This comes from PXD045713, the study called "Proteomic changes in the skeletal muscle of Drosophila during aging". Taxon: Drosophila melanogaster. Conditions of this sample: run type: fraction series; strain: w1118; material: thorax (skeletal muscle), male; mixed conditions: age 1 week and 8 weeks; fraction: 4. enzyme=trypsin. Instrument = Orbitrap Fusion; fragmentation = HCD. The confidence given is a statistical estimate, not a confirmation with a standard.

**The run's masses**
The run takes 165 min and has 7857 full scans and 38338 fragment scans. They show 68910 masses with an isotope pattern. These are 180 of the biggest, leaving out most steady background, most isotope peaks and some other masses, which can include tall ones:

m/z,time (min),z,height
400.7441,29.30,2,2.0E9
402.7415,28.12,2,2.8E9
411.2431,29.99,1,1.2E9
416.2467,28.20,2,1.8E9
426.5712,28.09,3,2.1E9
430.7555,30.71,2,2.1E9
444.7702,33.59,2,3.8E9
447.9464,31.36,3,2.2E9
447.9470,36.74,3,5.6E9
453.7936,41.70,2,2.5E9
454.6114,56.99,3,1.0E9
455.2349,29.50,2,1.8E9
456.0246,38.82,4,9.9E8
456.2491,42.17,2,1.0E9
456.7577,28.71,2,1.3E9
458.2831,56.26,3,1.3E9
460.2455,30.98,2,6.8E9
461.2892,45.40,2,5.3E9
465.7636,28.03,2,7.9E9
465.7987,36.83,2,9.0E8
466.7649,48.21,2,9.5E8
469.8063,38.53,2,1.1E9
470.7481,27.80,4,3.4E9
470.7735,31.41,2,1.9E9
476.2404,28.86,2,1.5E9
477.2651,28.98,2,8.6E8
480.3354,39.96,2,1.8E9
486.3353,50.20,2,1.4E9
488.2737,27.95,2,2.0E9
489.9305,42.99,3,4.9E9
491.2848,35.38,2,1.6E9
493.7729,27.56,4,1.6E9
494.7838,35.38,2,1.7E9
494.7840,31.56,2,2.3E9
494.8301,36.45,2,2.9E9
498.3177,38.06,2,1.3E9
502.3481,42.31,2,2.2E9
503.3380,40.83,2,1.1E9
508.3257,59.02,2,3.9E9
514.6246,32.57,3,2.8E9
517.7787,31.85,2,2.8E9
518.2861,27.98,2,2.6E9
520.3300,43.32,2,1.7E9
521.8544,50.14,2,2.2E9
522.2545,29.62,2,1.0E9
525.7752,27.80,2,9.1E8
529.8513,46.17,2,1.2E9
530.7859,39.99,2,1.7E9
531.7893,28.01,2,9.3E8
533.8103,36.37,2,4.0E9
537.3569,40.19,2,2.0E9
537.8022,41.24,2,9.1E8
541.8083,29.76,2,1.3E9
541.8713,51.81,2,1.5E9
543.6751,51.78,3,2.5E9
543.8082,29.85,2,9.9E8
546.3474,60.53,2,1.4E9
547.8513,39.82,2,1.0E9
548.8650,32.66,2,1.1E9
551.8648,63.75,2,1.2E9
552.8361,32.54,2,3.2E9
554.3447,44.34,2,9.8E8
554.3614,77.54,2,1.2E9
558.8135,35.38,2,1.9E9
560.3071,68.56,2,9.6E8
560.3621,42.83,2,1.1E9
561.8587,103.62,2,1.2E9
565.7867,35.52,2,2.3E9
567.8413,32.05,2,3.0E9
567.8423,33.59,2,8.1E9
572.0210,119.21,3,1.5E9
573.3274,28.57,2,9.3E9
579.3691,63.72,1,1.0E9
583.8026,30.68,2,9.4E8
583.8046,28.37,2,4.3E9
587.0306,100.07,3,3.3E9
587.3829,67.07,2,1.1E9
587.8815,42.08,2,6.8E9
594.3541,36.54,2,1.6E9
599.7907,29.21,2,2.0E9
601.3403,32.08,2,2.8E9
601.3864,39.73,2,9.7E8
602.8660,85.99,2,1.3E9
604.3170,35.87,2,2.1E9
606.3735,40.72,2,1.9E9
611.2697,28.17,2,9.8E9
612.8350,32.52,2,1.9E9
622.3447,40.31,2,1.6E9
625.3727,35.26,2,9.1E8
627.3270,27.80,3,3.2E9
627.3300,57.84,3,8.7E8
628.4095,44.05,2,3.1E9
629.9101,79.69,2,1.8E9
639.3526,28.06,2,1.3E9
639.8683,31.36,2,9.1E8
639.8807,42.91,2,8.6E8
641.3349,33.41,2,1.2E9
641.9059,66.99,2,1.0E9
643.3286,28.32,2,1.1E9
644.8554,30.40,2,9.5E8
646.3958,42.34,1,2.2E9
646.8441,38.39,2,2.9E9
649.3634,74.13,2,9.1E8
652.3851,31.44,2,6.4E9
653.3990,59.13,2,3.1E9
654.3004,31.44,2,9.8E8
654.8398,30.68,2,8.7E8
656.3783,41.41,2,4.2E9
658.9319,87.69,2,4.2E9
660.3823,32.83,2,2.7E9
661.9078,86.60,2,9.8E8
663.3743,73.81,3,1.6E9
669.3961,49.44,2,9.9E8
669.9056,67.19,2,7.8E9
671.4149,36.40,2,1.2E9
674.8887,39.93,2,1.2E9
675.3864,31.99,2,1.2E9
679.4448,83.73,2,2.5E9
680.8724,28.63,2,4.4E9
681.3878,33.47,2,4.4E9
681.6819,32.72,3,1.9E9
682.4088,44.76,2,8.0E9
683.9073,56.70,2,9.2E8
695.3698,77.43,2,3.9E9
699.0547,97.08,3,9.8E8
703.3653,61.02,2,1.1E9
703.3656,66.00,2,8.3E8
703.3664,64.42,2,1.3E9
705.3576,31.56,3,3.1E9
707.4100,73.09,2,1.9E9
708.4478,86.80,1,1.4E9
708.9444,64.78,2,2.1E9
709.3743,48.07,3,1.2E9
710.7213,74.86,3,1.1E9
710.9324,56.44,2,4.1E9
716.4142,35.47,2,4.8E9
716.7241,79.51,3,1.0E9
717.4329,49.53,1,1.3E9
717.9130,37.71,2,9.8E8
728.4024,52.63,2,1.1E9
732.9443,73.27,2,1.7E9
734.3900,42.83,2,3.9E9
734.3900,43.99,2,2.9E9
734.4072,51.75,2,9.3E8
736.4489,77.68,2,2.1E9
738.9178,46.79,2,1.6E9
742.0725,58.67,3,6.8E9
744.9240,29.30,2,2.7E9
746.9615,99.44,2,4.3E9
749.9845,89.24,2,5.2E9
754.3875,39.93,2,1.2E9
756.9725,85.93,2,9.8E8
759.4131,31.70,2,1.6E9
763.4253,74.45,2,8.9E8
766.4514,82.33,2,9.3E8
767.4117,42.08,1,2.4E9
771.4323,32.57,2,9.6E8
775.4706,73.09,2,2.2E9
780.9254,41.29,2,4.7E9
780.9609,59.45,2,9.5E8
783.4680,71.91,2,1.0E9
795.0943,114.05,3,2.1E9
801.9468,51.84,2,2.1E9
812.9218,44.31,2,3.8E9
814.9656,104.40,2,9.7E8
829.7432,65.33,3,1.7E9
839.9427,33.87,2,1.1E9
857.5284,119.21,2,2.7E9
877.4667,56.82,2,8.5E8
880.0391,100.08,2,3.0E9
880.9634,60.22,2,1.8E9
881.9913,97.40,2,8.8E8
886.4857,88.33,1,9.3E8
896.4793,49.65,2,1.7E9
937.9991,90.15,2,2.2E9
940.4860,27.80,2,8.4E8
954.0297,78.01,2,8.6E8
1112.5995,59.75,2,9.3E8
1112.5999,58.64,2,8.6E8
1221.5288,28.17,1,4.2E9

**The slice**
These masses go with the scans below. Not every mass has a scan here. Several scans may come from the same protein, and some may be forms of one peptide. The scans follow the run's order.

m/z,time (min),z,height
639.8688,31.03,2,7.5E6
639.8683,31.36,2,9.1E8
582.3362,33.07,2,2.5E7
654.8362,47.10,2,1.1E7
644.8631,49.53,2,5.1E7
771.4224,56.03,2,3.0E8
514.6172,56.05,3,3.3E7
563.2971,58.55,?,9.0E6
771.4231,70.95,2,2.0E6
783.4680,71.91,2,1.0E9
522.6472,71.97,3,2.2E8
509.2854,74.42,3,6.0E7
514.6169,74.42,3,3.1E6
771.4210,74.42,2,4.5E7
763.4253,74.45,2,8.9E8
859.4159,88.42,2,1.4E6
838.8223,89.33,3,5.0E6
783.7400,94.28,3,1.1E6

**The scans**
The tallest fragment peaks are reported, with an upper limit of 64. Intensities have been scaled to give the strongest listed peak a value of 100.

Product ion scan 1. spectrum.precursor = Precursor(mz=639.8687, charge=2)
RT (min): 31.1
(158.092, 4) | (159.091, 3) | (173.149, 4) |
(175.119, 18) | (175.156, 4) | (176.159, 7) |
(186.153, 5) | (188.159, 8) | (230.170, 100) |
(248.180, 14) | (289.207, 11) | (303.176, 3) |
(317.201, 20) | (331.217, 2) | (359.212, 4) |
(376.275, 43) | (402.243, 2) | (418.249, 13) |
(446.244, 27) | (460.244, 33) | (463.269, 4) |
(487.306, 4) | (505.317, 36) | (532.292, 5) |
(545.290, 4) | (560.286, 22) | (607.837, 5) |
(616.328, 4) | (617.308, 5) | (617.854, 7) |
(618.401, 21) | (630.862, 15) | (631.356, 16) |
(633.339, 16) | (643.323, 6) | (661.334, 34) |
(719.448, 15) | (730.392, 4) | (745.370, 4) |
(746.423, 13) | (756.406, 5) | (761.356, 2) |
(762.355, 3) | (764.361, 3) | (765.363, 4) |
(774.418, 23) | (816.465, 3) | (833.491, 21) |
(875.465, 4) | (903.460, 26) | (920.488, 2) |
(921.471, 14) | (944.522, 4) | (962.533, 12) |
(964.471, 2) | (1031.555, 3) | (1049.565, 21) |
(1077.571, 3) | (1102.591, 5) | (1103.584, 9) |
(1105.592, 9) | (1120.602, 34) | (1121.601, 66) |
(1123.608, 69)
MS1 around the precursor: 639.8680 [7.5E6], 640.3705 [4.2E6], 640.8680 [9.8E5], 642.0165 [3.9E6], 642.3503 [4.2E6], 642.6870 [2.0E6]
Matched peaks:
mz,ion
376.275,y(1)
505.317,y(2)
618.401,y(3)
719.448,y(4)
833.491,y(5)
962.533,y(6)
317.201,b(1)
446.244,b(2)
560.286,b(3)
661.334,b(4)
774.418,b(5)
903.460,b(6)
487.306,y(2)-H2O
816.465,y(5)-NH3
944.522,y(6)-H2O
643.323,b(4)-H2O
756.406,b(5)-H2O
289.207,a(1)
418.249,a(2)
532.292,a(3)
633.339,a(4)
746.423,a(5)
875.465,a(6)
630.862,precursor-H2O++
631.356,precursor-NH3++
230.170,whole tag
Best match: [TMT6plex]-SENTIEK[TMT6plex] (prob. 99%)
Source protein: Apolipophorins (apolpp, Q9V496)

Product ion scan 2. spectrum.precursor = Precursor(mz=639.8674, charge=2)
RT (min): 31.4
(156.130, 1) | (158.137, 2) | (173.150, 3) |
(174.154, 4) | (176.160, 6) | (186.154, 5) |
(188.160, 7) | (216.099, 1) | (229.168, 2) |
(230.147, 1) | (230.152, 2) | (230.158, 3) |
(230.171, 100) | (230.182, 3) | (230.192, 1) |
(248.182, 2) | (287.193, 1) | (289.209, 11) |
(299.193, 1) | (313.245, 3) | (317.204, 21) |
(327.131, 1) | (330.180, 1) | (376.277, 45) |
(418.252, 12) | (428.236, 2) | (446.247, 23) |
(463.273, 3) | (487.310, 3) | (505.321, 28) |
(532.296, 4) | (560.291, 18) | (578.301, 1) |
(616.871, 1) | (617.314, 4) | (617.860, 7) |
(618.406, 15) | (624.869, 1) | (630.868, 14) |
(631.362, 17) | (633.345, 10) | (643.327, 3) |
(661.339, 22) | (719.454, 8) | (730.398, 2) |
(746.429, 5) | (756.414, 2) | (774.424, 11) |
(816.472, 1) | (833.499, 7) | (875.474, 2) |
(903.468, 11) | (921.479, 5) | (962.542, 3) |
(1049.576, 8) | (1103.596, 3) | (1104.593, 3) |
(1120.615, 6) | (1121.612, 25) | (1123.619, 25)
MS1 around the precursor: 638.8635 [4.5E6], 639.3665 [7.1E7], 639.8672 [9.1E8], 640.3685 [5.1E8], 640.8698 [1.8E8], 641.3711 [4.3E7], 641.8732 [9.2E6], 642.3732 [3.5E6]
Same precursor as scan 1 and at about the same time. The peaks in common include scan 1's b(5), b(6), y(1), y(2), y(3), y(4), y(5) and y(6).
Matched peaks:
mz,ion
376.277,y(1)
505.321,y(2)
618.406,y(3)
719.454,y(4)
833.499,y(5)
962.542,y(6)
317.204,b(1)
446.247,b(2)
560.291,b(3)
661.339,b(4)
774.424,b(5)
903.468,b(6)
487.310,y(2)-H2O
816.472,y(5)-NH3
428.236,b(2)-H2O
643.327,b(4)-H2O
756.414,b(5)-H2O
289.209,a(1)
418.252,a(2)
532.296,a(3)
633.345,a(4)
746.429,a(5)
875.474,a(6)
630.868,precursor-H2O++
631.362,precursor-NH3++
216.099,int NT
230.171,whole tag
Best match: [TMT6plex]-SENTIEK[TMT6plex] (prob. 99%)
Source protein: Apolipophorins (apolpp, Q9V496)

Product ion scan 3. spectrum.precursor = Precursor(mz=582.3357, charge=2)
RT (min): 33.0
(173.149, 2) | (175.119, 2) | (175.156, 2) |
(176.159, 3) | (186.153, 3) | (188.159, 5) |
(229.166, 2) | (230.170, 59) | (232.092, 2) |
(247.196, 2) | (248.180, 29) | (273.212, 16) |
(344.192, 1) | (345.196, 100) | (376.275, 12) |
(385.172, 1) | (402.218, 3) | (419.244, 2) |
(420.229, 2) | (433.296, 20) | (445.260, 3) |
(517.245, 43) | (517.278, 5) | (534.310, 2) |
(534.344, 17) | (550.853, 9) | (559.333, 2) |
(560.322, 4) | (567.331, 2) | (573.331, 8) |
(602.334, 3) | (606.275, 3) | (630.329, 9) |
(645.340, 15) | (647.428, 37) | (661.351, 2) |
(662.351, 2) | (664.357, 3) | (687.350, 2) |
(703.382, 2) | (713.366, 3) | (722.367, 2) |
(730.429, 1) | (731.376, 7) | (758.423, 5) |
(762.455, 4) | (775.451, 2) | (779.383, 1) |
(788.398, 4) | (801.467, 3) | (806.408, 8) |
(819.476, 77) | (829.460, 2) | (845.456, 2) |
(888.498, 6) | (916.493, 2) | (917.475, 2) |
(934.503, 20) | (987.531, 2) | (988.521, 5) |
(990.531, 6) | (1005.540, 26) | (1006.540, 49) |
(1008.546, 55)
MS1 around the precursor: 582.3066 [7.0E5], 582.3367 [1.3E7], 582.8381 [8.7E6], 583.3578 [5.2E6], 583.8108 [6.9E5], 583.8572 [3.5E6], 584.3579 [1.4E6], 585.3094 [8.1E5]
Matched peaks:
mz,ion
376.275,y(1)
433.296,y(2)
534.344,y(3)
647.428,y(4)
762.455,y(5)
819.476,y(6)
345.196,b(1)
402.218,b(2)
517.245,b(3)
630.329,b(4)
731.376,b(5)
788.398,b(6)
801.467,y(6)-H2O
713.366,b(5)-H2O
602.334,a(4)
703.382,a(5)
573.331,precursor-H2O++
230.170,whole tag
Best match: [TMT6plex]-DGDLTGK[TMT6plex] (prob. 99%)
Source protein: Apolipophorins (apolpp, Q9V496)

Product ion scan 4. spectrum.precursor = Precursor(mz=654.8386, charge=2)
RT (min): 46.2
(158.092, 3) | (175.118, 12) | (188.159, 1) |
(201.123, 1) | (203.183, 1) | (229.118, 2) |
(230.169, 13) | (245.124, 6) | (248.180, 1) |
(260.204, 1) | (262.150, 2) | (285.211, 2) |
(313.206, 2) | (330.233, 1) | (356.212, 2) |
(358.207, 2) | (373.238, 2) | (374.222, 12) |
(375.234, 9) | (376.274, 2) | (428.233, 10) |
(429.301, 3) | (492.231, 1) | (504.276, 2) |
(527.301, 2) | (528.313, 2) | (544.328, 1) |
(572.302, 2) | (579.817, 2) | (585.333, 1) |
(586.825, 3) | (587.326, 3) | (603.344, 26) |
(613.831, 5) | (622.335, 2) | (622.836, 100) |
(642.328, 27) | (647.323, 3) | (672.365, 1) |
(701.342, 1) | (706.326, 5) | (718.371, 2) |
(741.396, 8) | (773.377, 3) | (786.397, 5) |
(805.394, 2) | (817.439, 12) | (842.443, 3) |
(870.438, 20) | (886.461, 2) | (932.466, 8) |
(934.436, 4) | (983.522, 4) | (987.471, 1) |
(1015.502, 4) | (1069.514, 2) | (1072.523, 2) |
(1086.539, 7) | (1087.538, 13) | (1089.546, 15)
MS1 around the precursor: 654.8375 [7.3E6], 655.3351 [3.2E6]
Matched peaks:
mz,ion
175.118,y(1)
262.150,y(2)
375.234,y(3)
504.276,y(4)
603.344,y(5)
718.371,y(6)
817.439,y(7)
932.466,y(8)
492.231,b(2)
706.326,b(4)
805.394,b(5)
934.436,b(6)
158.092,y(1)-NH3
245.124,y(2)-NH3
358.207,y(3)-NH3
585.333,y(5)-H2O
701.342,y(6)-NH3
428.233,b(2)-CH4SO
527.301,b(3)-CH4SO
642.328,b(4)-CH4SO
741.396,b(5)-CH4SO
870.438,b(6)-CH4SO
983.522,b(7)-CH4SO
622.836,precursor-CH4SO++
230.169,whole tag
Best match: [TMT6plex]-M[Oxidation]DVDVEISR (prob. 99%)
Source protein: Apolipophorins (apolpp, Q9V496)

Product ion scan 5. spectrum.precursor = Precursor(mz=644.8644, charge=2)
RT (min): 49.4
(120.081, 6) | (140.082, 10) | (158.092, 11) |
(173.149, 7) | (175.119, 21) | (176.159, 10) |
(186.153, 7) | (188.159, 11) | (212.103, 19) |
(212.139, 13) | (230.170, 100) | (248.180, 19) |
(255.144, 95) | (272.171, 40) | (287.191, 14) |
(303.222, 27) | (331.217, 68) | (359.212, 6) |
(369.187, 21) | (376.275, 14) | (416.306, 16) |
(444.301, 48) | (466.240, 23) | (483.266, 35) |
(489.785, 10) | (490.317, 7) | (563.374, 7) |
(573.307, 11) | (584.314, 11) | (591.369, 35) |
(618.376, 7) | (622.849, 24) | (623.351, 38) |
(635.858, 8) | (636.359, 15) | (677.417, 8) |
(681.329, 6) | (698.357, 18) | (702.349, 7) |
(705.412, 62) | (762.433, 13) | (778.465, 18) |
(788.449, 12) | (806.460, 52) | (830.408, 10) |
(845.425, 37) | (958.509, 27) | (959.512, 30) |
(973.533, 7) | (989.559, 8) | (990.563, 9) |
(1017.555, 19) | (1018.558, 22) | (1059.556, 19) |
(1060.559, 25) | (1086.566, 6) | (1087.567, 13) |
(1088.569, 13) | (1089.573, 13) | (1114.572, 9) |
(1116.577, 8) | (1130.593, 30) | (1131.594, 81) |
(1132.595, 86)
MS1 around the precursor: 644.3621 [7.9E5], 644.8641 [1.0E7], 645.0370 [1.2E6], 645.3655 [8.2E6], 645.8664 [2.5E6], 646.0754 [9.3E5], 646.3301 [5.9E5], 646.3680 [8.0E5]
Matched peaks:
mz,ion
175.119,y(1)
272.171,y(2)
483.266,y(4)
584.314,y(5)
698.357,y(6)
845.425,y(7)
958.509,y(8)
331.217,b(1)
444.301,b(2)
591.369,b(3)
705.412,b(4)
806.460,b(5)
1017.555,b(7)
158.092,y(1)-NH3
255.144,y(2)-NH3
369.187,y(3)-NH3
466.240,y(4)-NH3
681.329,y(6)-NH3
788.449,b(5)-H2O
303.222,a(1)
416.306,a(2)
563.374,a(3)
677.417,a(4)
778.465,a(5)
989.559,a(7)
635.858,precursor-H2O++
212.103,int PN
120.081,imm F
230.170,whole tag
959.512,y(8) isotope
990.563,a(7) isotope
1018.558,b(7) isotope
Best match: [TMT6plex]-TIFNTPNPR (prob. 99%)
Source protein: GH08757p (jus, Q32KC6)

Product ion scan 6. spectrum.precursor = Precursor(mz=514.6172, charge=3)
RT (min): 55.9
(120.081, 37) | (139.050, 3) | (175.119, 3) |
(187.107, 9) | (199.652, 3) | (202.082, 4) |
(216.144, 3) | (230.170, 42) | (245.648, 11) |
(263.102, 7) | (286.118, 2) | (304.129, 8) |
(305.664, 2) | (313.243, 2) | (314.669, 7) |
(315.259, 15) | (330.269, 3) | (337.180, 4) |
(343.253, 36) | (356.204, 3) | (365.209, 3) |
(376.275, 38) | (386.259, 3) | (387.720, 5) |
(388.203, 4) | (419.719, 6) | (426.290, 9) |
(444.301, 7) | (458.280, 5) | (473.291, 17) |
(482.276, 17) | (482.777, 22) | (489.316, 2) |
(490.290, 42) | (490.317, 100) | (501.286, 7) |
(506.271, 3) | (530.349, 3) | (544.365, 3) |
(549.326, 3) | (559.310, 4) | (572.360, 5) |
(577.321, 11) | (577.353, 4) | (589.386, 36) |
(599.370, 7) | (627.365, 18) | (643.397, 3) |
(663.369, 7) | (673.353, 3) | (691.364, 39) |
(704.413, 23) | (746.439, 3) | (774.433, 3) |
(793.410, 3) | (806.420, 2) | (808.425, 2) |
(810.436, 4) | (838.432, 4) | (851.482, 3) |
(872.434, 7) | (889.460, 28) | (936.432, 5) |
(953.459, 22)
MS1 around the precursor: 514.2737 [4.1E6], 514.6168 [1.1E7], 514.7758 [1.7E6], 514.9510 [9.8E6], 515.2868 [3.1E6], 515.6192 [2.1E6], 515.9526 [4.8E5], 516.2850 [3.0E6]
Matched peaks:
mz,ion
376.275,y(1)
490.317,y(2)
589.386,y(3)
704.413,y(4)
851.482,y(5)
343.253,b(1)
490.290,b(2)
577.321,b(3)
691.364,b(4)
838.432,b(5)
953.459,b(6)
473.291,y(2)-NH3
572.360,y(3)-NH3
426.290,b(2)-CH4SO
559.310,b(3)-H2O
627.365,b(4)-CH4SO
673.353,b(4)-H2O
774.433,b(5)-CH4SO
889.460,b(6)-CH4SO
936.432,b(6)-NH3
315.259,a(1)
549.326,a(3)
663.369,a(4)
810.436,a(5)
202.082,int SN
263.102,int FD
120.081,imm F
230.170,whole tag
Best match: [TMT6plex]-IM[Oxidation]SNFDVNK[TMT6plex] (prob. 99%)
Source protein: Apolipophorins (apolpp, Q9V496)

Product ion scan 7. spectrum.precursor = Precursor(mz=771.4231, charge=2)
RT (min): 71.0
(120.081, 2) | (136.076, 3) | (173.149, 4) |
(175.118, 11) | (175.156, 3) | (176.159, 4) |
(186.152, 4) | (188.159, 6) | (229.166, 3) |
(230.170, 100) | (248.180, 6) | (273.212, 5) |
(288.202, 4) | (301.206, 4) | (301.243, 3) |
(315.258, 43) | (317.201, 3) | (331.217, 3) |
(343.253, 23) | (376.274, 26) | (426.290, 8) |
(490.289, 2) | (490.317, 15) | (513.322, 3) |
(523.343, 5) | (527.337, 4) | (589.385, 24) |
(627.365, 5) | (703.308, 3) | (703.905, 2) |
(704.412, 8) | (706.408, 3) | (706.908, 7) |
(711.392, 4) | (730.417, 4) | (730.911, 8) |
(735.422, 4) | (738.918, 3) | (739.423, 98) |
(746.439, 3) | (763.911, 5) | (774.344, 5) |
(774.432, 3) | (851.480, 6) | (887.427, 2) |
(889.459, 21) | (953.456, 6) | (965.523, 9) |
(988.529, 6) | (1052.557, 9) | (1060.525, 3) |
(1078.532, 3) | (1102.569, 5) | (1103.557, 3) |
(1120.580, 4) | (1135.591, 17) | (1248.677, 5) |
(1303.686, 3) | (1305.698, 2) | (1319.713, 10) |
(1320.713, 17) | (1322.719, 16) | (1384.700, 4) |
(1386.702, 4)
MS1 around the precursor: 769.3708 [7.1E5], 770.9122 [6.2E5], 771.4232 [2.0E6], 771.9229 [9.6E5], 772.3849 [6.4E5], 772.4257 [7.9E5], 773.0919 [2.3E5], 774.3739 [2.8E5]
The same neutral mass as scan 6, in a different charge state, but 15 min later. Shared peaks include scan 6's b(1), b(2), b(6), y(1), y(2), y(3), y(4) and y(5).
Matched peaks:
mz,ion
376.274,y(1)
490.317,y(2)
589.385,y(3)
704.412,y(4)
851.480,y(5)
965.523,y(6)
1052.557,y(7)
343.253,b(1)
490.289,b(2)
953.456,b(6)
1135.591,y(8)-CH4SO
426.290,b(2)-CH4SO
513.322,b(3)-CH4SO
627.365,b(4)-CH4SO
774.432,b(5)-CH4SO
889.459,b(6)-CH4SO
988.529,b(7)-CH4SO
1102.569,b(8)-CH4SO
315.258,a(1)
739.423,precursor-CH4SO++
120.081,imm F
230.170,whole tag
Best match: [TMT6plex]-IM[Oxidation]SNFDVNK[TMT6plex] (prob. 99%)
Source protein: Apolipophorins (apolpp, Q9V496)

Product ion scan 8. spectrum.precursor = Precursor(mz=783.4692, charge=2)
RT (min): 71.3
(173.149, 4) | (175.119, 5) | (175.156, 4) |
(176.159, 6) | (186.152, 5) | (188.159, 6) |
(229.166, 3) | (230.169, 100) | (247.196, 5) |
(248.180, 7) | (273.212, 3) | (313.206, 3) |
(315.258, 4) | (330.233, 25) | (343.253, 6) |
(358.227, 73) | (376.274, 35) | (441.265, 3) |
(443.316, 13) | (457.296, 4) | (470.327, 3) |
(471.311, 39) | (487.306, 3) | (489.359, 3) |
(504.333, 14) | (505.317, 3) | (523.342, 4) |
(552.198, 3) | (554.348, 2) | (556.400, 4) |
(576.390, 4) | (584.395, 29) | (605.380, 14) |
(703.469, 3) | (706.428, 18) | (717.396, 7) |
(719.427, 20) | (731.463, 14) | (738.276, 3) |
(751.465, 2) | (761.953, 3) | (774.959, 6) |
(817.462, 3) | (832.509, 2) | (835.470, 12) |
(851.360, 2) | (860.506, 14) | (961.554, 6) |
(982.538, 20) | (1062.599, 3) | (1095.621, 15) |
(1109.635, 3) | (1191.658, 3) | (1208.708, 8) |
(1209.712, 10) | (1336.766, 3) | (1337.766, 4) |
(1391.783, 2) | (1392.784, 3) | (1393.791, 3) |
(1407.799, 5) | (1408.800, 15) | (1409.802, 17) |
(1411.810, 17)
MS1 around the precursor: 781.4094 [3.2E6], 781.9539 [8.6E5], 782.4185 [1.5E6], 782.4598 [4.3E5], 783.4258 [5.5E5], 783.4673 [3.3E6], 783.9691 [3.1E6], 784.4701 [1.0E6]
Matched peaks:
mz,ion
376.274,y(1)
504.333,y(2)
605.380,y(3)
706.428,y(4)
835.470,y(5)
982.538,y(6)
1095.621,y(7)
1208.708,y(8)
358.227,b(1)
471.311,b(2)
584.395,b(3)
731.463,b(4)
860.506,b(5)
961.554,b(6)
1062.599,b(7)
487.306,y(2)-NH3
817.462,y(5)-H2O
330.233,a(1)
443.316,a(2)
556.400,a(3)
703.469,a(4)
832.509,a(5)
774.959,precursor-NH3++
230.169,whole tag
1209.712,y(8) isotope
Best match: [TMT6plex]-QILFETTQK[TMT6plex] (prob. 99%)
Source protein: Apolipophorins (apolpp, Q9V496)

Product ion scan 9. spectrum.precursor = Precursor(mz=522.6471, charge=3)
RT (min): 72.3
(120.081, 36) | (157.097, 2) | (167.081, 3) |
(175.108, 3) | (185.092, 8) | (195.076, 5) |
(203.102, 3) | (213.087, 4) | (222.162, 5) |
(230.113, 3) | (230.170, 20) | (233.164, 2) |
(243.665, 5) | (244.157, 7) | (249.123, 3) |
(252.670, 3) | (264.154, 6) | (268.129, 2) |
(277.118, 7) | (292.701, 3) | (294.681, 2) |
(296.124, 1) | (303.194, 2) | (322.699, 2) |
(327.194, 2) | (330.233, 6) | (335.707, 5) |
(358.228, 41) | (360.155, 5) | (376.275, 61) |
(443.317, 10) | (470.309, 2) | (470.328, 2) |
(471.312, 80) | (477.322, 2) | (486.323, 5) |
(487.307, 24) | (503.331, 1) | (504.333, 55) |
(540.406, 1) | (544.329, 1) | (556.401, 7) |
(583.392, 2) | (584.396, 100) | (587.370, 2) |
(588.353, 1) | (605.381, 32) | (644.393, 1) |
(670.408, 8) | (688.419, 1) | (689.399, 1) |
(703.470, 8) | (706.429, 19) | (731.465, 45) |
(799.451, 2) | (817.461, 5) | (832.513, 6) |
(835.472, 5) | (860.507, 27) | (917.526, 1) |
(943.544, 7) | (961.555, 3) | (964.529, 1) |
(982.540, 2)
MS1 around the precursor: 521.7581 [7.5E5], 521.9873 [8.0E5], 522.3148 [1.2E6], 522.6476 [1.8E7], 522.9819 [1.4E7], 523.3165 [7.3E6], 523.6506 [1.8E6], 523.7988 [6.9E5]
The same neutral mass as scan 8, at another charge. Shared peaks include that scan's b(5), b(6), y(1), y(2), y(3), y(4), y(5) and y(6).
Matched peaks:
mz,ion
376.275,y(1)
504.333,y(2)
252.670,y(2)++
605.381,y(3)
303.194,y(3)++
706.429,y(4)
835.472,y(5)
982.540,y(6)
358.228,b(1)
471.312,b(2)
584.396,b(3)
731.465,b(4)
860.507,b(5)
961.555,b(6)
486.323,y(2)-H2O
487.307,y(2)-NH3
244.157,y(2)-NH3++
587.370,y(3)-H2O
588.353,y(3)-NH3
294.681,y(3)-NH3++
688.419,y(4)-H2O
689.399,y(4)-NH3
817.461,y(5)-H2O
964.529,y(6)-H2O
943.544,b(6)-H2O
330.233,a(1)
443.317,a(2)
556.401,a(3)
703.470,a(4)
832.513,a(5)
175.108,int TT-CO
185.092,int TT-H2O
203.102,int TT
230.113,int TQ
249.123,int FE-CO
277.118,int FE
120.081,imm F
230.170,whole tag
Best match: [TMT6plex]-QILFETTQK[TMT6plex] (prob. 99%)
Source protein: Apolipophorins (apolpp, Q9V496)

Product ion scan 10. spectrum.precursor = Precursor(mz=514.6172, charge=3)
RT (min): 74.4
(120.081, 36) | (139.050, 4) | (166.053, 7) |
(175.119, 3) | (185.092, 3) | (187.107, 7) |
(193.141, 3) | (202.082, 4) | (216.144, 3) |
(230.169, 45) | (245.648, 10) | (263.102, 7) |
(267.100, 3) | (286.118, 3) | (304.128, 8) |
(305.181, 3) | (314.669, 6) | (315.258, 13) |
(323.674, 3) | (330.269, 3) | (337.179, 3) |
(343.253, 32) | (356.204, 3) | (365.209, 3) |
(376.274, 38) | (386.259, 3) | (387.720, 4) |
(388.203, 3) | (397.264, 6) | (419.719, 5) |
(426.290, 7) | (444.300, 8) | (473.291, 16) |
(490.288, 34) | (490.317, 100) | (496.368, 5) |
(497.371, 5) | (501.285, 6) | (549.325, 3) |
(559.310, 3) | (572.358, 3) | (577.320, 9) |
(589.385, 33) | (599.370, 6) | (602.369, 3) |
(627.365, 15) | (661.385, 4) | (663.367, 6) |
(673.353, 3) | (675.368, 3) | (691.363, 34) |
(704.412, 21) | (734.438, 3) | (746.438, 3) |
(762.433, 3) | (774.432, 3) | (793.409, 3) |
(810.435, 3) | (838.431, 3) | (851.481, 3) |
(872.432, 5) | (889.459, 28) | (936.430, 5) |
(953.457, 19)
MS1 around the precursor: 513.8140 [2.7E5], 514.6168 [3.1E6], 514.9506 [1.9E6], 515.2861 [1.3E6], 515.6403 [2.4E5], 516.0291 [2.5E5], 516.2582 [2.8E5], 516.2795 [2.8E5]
Same precursor as scan 6, but 19 min later. The peaks in common include scan 6's b(4), b(5), b(6), y(1), y(2), y(3), y(4) and y(5).
Matched peaks:
mz,ion
376.274,y(1)
490.317,y(2)
589.385,y(3)
704.412,y(4)
851.481,y(5)
343.253,b(1)
490.288,b(2)
577.320,b(3)
691.363,b(4)
838.431,b(5)
953.457,b(6)
473.291,y(2)-NH3
572.358,y(3)-NH3
426.290,b(2)-CH4SO
559.310,b(3)-H2O
627.365,b(4)-CH4SO
673.353,b(4)-H2O
774.432,b(5)-CH4SO
889.459,b(6)-CH4SO
936.430,b(6)-NH3
315.258,a(1)
549.325,a(3)
663.367,a(4)
810.435,a(5)
202.082,int SN
263.102,int FD
120.081,imm F
230.169,whole tag
Best match: [TMT6plex]-IM[Oxidation]SNFDVNK[TMT6plex] (prob. 99%)
Source protein: Apolipophorins (apolpp, Q9V496)

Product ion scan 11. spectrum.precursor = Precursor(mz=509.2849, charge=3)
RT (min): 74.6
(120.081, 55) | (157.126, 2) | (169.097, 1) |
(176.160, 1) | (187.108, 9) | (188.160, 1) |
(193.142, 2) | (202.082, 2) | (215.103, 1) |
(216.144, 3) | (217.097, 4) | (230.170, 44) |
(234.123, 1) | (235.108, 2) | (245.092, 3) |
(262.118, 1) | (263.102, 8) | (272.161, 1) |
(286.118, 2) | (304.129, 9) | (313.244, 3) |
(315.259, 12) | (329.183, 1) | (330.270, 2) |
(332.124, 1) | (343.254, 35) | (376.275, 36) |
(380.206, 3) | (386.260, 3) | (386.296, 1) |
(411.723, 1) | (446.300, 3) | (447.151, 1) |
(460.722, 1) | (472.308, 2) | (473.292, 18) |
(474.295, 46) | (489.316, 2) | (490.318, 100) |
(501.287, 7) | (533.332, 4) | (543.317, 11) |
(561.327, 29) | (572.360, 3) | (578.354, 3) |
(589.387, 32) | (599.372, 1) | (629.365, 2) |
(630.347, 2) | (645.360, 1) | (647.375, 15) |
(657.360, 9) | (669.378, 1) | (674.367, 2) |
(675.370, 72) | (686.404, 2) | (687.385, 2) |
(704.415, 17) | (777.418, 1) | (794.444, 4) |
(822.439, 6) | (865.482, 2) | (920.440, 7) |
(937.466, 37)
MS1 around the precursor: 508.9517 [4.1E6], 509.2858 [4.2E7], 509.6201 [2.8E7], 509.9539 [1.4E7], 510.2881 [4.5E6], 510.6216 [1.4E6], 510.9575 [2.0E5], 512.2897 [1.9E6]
Compared with scan 6, this peptide measures about 16.00 Da lighter. Recurring here: that scan's b(1), y(1), y(2), y(3) and y(4). Shifted by that mass: scan 6's b(2) to 474.295, b(3) to 561.327, b(4) to 675.370, b(5) to 822.439, b(6) to 937.466.
Matched peaks:
mz,ion
376.275,y(1)
490.318,y(2)
589.387,y(3)
704.415,y(4)
343.254,b(1)
474.295,b(2)
561.327,b(3)
675.370,b(4)
822.439,b(5)
937.466,b(6)
472.308,y(2)-H2O
473.292,y(2)-NH3
572.360,y(3)-NH3
686.404,y(4)-H2O
687.385,y(4)-NH3
543.317,b(3)-H2O
657.360,b(4)-H2O
920.440,b(6)-NH3
315.259,a(1)
446.300,a(2)
533.332,a(3)
647.375,a(4)
794.444,a(5)
187.108,int DV-CO
202.082,int SN
215.103,int DV
234.123,int NF-CO
235.108,int FD-CO
262.118,int NF
263.102,int FD
120.081,imm F
230.170,whole tag
Best match: [TMT6plex]-IMSNFDVNK[TMT6plex] (prob. 99%)
Source protein: Apolipophorins (apolpp, Q9V496)

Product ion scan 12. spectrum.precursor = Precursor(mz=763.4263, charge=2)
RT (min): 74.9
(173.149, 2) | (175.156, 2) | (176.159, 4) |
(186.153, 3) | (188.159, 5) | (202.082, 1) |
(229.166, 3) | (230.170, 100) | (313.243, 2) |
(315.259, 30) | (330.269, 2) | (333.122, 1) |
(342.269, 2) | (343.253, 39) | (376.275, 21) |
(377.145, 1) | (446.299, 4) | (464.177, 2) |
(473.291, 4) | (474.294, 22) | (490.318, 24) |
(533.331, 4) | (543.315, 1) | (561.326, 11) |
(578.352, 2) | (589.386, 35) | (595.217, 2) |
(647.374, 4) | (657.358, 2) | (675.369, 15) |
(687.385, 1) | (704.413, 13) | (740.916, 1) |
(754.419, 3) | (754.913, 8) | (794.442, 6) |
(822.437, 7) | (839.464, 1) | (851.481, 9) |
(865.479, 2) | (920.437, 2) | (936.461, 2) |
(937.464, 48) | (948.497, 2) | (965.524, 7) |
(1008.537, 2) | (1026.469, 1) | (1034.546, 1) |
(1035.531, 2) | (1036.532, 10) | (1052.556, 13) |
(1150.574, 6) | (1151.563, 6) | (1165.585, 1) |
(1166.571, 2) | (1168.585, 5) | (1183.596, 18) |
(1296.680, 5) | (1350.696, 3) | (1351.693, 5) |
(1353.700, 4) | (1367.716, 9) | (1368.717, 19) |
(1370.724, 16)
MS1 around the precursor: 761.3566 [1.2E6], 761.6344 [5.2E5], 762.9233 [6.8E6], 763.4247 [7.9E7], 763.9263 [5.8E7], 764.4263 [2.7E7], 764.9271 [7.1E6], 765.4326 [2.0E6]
Same neutral mass as scan 11, at another charge and at about the same time. The peaks in common include scan 11's b(3), b(4), b(5), b(6), y(1), y(2), y(3) and y(4).
Matched peaks:
mz,ion
376.275,y(1)
490.318,y(2)
589.386,y(3)
704.413,y(4)
851.481,y(5)
965.524,y(6)
1052.556,y(7)
1183.596,y(8)
343.253,b(1)
474.294,b(2)
561.326,b(3)
675.369,b(4)
822.437,b(5)
937.464,b(6)
1036.532,b(7)
1150.574,b(8)
473.291,y(2)-NH3
687.385,y(4)-NH3
948.497,y(6)-NH3
1034.546,y(7)-H2O
1035.531,y(7)-NH3
1165.585,y(8)-H2O
1166.571,y(8)-NH3
543.315,b(3)-H2O
657.358,b(4)-H2O
920.437,b(6)-NH3
315.259,a(1)
446.299,a(2)
533.331,a(3)
647.374,a(4)
794.442,a(5)
1008.537,a(7)
754.419,precursor-H2O++
754.913,precursor-NH3++
202.082,int SN
333.122,int MSN
377.145,int NFD
464.177,int SNFD
230.170,whole tag
Best match: [TMT6plex]-IMSNFDVNK[TMT6plex] (prob. 99%)
Source protein: Apolipophorins (apolpp, Q9V496)

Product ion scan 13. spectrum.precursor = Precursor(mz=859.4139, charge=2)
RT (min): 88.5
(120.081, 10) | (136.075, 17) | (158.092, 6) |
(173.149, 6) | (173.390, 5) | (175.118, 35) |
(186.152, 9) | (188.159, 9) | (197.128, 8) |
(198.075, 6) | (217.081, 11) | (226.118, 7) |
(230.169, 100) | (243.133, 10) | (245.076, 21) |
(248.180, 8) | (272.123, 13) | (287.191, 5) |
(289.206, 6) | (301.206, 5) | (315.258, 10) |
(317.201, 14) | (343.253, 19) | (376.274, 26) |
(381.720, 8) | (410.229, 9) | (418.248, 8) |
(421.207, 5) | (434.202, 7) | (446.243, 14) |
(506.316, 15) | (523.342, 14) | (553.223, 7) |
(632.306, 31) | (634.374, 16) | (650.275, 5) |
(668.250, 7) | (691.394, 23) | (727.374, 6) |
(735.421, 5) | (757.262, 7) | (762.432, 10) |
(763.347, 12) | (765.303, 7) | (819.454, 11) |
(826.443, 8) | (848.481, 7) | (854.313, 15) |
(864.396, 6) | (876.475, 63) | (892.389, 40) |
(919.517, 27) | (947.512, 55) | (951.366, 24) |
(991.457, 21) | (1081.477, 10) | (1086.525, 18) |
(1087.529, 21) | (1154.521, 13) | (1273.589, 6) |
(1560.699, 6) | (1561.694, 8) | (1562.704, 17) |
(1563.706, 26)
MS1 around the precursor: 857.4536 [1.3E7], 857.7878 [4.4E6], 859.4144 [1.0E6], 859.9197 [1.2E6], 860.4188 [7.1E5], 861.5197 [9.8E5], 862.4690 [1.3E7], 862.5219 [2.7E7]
Matched peaks:
mz,ion
175.118,y(1)
727.374,y(5)
826.443,y(6)
1086.525,y(8)
317.201,b(1)
446.243,b(2)
632.306,b(4)
763.347,b(5)
892.389,b(6)
991.457,b(7)
1154.521,b(8)
158.092,y(1)-NH3
434.202,y(3)-NH3
289.206,a(1)
418.248,a(2)
864.396,a(6)
120.081,imm F
136.075,imm Y
230.169,whole tag
1087.529,y(8) isotope
Best match: [TMT6plex]-SEADMEVYLFER (prob. 99%)
Source protein: LD06441p (mRpS35, Q9VZX6)

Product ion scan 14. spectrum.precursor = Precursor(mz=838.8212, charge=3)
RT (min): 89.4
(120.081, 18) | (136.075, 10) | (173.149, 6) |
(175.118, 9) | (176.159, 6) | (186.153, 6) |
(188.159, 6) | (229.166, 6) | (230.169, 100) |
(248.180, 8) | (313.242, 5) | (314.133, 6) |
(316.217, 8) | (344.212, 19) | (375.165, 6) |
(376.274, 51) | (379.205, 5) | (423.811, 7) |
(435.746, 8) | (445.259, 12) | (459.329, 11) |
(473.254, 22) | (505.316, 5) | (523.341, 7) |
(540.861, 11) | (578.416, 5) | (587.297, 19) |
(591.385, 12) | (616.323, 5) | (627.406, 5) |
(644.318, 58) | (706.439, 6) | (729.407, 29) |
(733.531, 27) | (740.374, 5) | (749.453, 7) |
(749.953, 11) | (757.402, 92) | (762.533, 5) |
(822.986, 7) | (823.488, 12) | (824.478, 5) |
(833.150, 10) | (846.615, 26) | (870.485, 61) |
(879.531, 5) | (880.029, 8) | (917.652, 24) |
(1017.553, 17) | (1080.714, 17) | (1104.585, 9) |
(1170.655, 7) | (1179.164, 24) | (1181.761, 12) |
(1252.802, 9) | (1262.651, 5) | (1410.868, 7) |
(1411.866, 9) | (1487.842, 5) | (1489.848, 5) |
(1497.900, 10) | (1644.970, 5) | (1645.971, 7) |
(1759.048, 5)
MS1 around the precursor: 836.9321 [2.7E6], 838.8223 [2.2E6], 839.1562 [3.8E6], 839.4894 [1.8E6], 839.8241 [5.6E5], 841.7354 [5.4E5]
Matched peaks:
mz,ion
376.274,y(1)
733.531,y(2)
846.615,y(3)
423.811,y(3)++
917.652,y(4)
459.329,y(4)++
1080.714,y(5)
540.861,y(5)++
1181.761,y(6)
591.385,y(6)++
1252.802,y(7)
1410.868,y(9)
1497.900,y(10)
749.453,y(10)++
1644.970,y(11)
822.986,y(11)++
879.531,y(12)++
344.212,b(1)
473.254,b(2)
587.297,b(3)
644.318,b(4)
757.402,b(5)
870.485,b(6)
1017.553,b(7)
1104.585,b(8)
1262.651,b(10)
740.374,b(5)-NH3
316.217,a(1)
445.259,a(2)
616.323,a(4)
729.407,a(5)
833.150,precursor-NH3+++
120.081,imm F
136.075,imm Y
230.169,whole tag
749.953,y(10)++ isotope
823.488,y(11)++ isotope
880.029,y(12)++ isotope
1411.866,y(9) isotope
1645.971,y(11) isotope
Best match: [TMT6plex]-NENGIIFSGTATYALK[TMT6plex]K[TMT6plex] (prob. 99%)
Source protein: Apolipophorins (apolpp, Q9V496)

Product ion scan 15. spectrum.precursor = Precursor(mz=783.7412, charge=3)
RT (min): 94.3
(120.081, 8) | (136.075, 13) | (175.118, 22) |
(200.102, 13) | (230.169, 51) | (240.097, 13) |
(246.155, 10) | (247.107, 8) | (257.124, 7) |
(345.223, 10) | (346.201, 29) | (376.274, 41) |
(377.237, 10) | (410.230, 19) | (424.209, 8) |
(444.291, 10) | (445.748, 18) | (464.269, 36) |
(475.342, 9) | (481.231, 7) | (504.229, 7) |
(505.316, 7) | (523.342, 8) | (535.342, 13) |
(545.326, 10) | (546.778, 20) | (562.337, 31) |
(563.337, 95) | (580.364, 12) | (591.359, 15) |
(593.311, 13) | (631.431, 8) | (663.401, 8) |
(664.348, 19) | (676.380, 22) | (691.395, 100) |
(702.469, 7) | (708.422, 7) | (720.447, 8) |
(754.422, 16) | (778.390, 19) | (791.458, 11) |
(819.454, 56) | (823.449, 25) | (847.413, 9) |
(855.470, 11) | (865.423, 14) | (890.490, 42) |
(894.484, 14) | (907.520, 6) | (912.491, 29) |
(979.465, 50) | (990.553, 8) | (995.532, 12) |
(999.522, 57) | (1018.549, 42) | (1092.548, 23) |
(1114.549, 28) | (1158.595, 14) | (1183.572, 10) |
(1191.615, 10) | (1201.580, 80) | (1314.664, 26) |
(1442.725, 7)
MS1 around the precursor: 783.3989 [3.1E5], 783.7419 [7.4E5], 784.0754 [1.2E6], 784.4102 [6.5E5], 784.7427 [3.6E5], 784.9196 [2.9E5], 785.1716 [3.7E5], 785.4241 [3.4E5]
Matched peaks:
mz,ion
376.274,y(1)
505.316,y(2)
562.337,y(3)
676.380,y(4)
823.449,y(5)
894.484,y(6)
995.532,y(7)
1158.595,y(8)
593.311,b(3)
664.348,b(4)
778.390,b(5)
865.423,b(6)
979.465,b(7)
1092.548,b(8)
1191.615,b(9)
847.413,b(6)-H2O
120.081,imm F
136.075,imm Y
230.169,whole tag
Best match: [TMT6plex]-EFSANSNLVYTAFNGEK[TMT6plex] (prob. 98%)
Source protein: Apolipophorins (apolpp, Q9V496)

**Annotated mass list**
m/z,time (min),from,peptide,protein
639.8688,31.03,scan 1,[TMT6plex]-SENTIEK[TMT6plex],apolpp
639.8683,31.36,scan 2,[TMT6plex]-SENTIEK[TMT6plex],apolpp
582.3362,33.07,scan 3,[TMT6plex]-DGDLTGK[TMT6plex],apolpp
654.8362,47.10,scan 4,[TMT6plex]-M[Oxidation]DVDVEISR,apolpp
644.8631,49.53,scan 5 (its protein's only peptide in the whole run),[TMT6plex]-TIFNTPNPR,jus (rests on one peptide)
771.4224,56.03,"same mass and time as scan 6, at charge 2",[TMT6plex]-IM[Oxidation]SNFDVNK[TMT6plex],apolpp
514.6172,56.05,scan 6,[TMT6plex]-IM[Oxidation]SNFDVNK[TMT6plex],apolpp
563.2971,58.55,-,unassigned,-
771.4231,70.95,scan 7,[TMT6plex]-IM[Oxidation]SNFDVNK[TMT6plex],apolpp
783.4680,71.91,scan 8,[TMT6plex]-QILFETTQK[TMT6plex],apolpp
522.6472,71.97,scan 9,[TMT6plex]-QILFETTQK[TMT6plex],apolpp
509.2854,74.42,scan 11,[TMT6plex]-IMSNFDVNK[TMT6plex],apolpp
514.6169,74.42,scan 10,[TMT6plex]-IM[Oxidation]SNFDVNK[TMT6plex],apolpp
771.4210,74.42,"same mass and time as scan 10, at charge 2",[TMT6plex]-IM[Oxidation]SNFDVNK[TMT6plex],apolpp
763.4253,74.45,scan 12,[TMT6plex]-IMSNFDVNK[TMT6plex],apolpp
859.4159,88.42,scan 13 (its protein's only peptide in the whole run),[TMT6plex]-SEADMEVYLFER,mRpS35 (rests on one peptide)
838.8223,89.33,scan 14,[TMT6plex]-NENGIIFSGTATYALK[TMT6plex]K[TMT6plex],apolpp
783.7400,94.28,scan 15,[TMT6plex]-EFSANSNLVYTAFNGEK[TMT6plex],apolpp

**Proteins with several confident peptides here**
- Scans 1, 2, 3, 4, 6, 7, 8, 9, 10, 11, 12, 14 and 15: 7 peptides of Apolipophorins (apolpp, Q9V496). These scans cover residues 1262-1279, 1487-1493, 1594-1610, 1781-1787, 1960-1976 and 2142-2150 of its 3351 residues.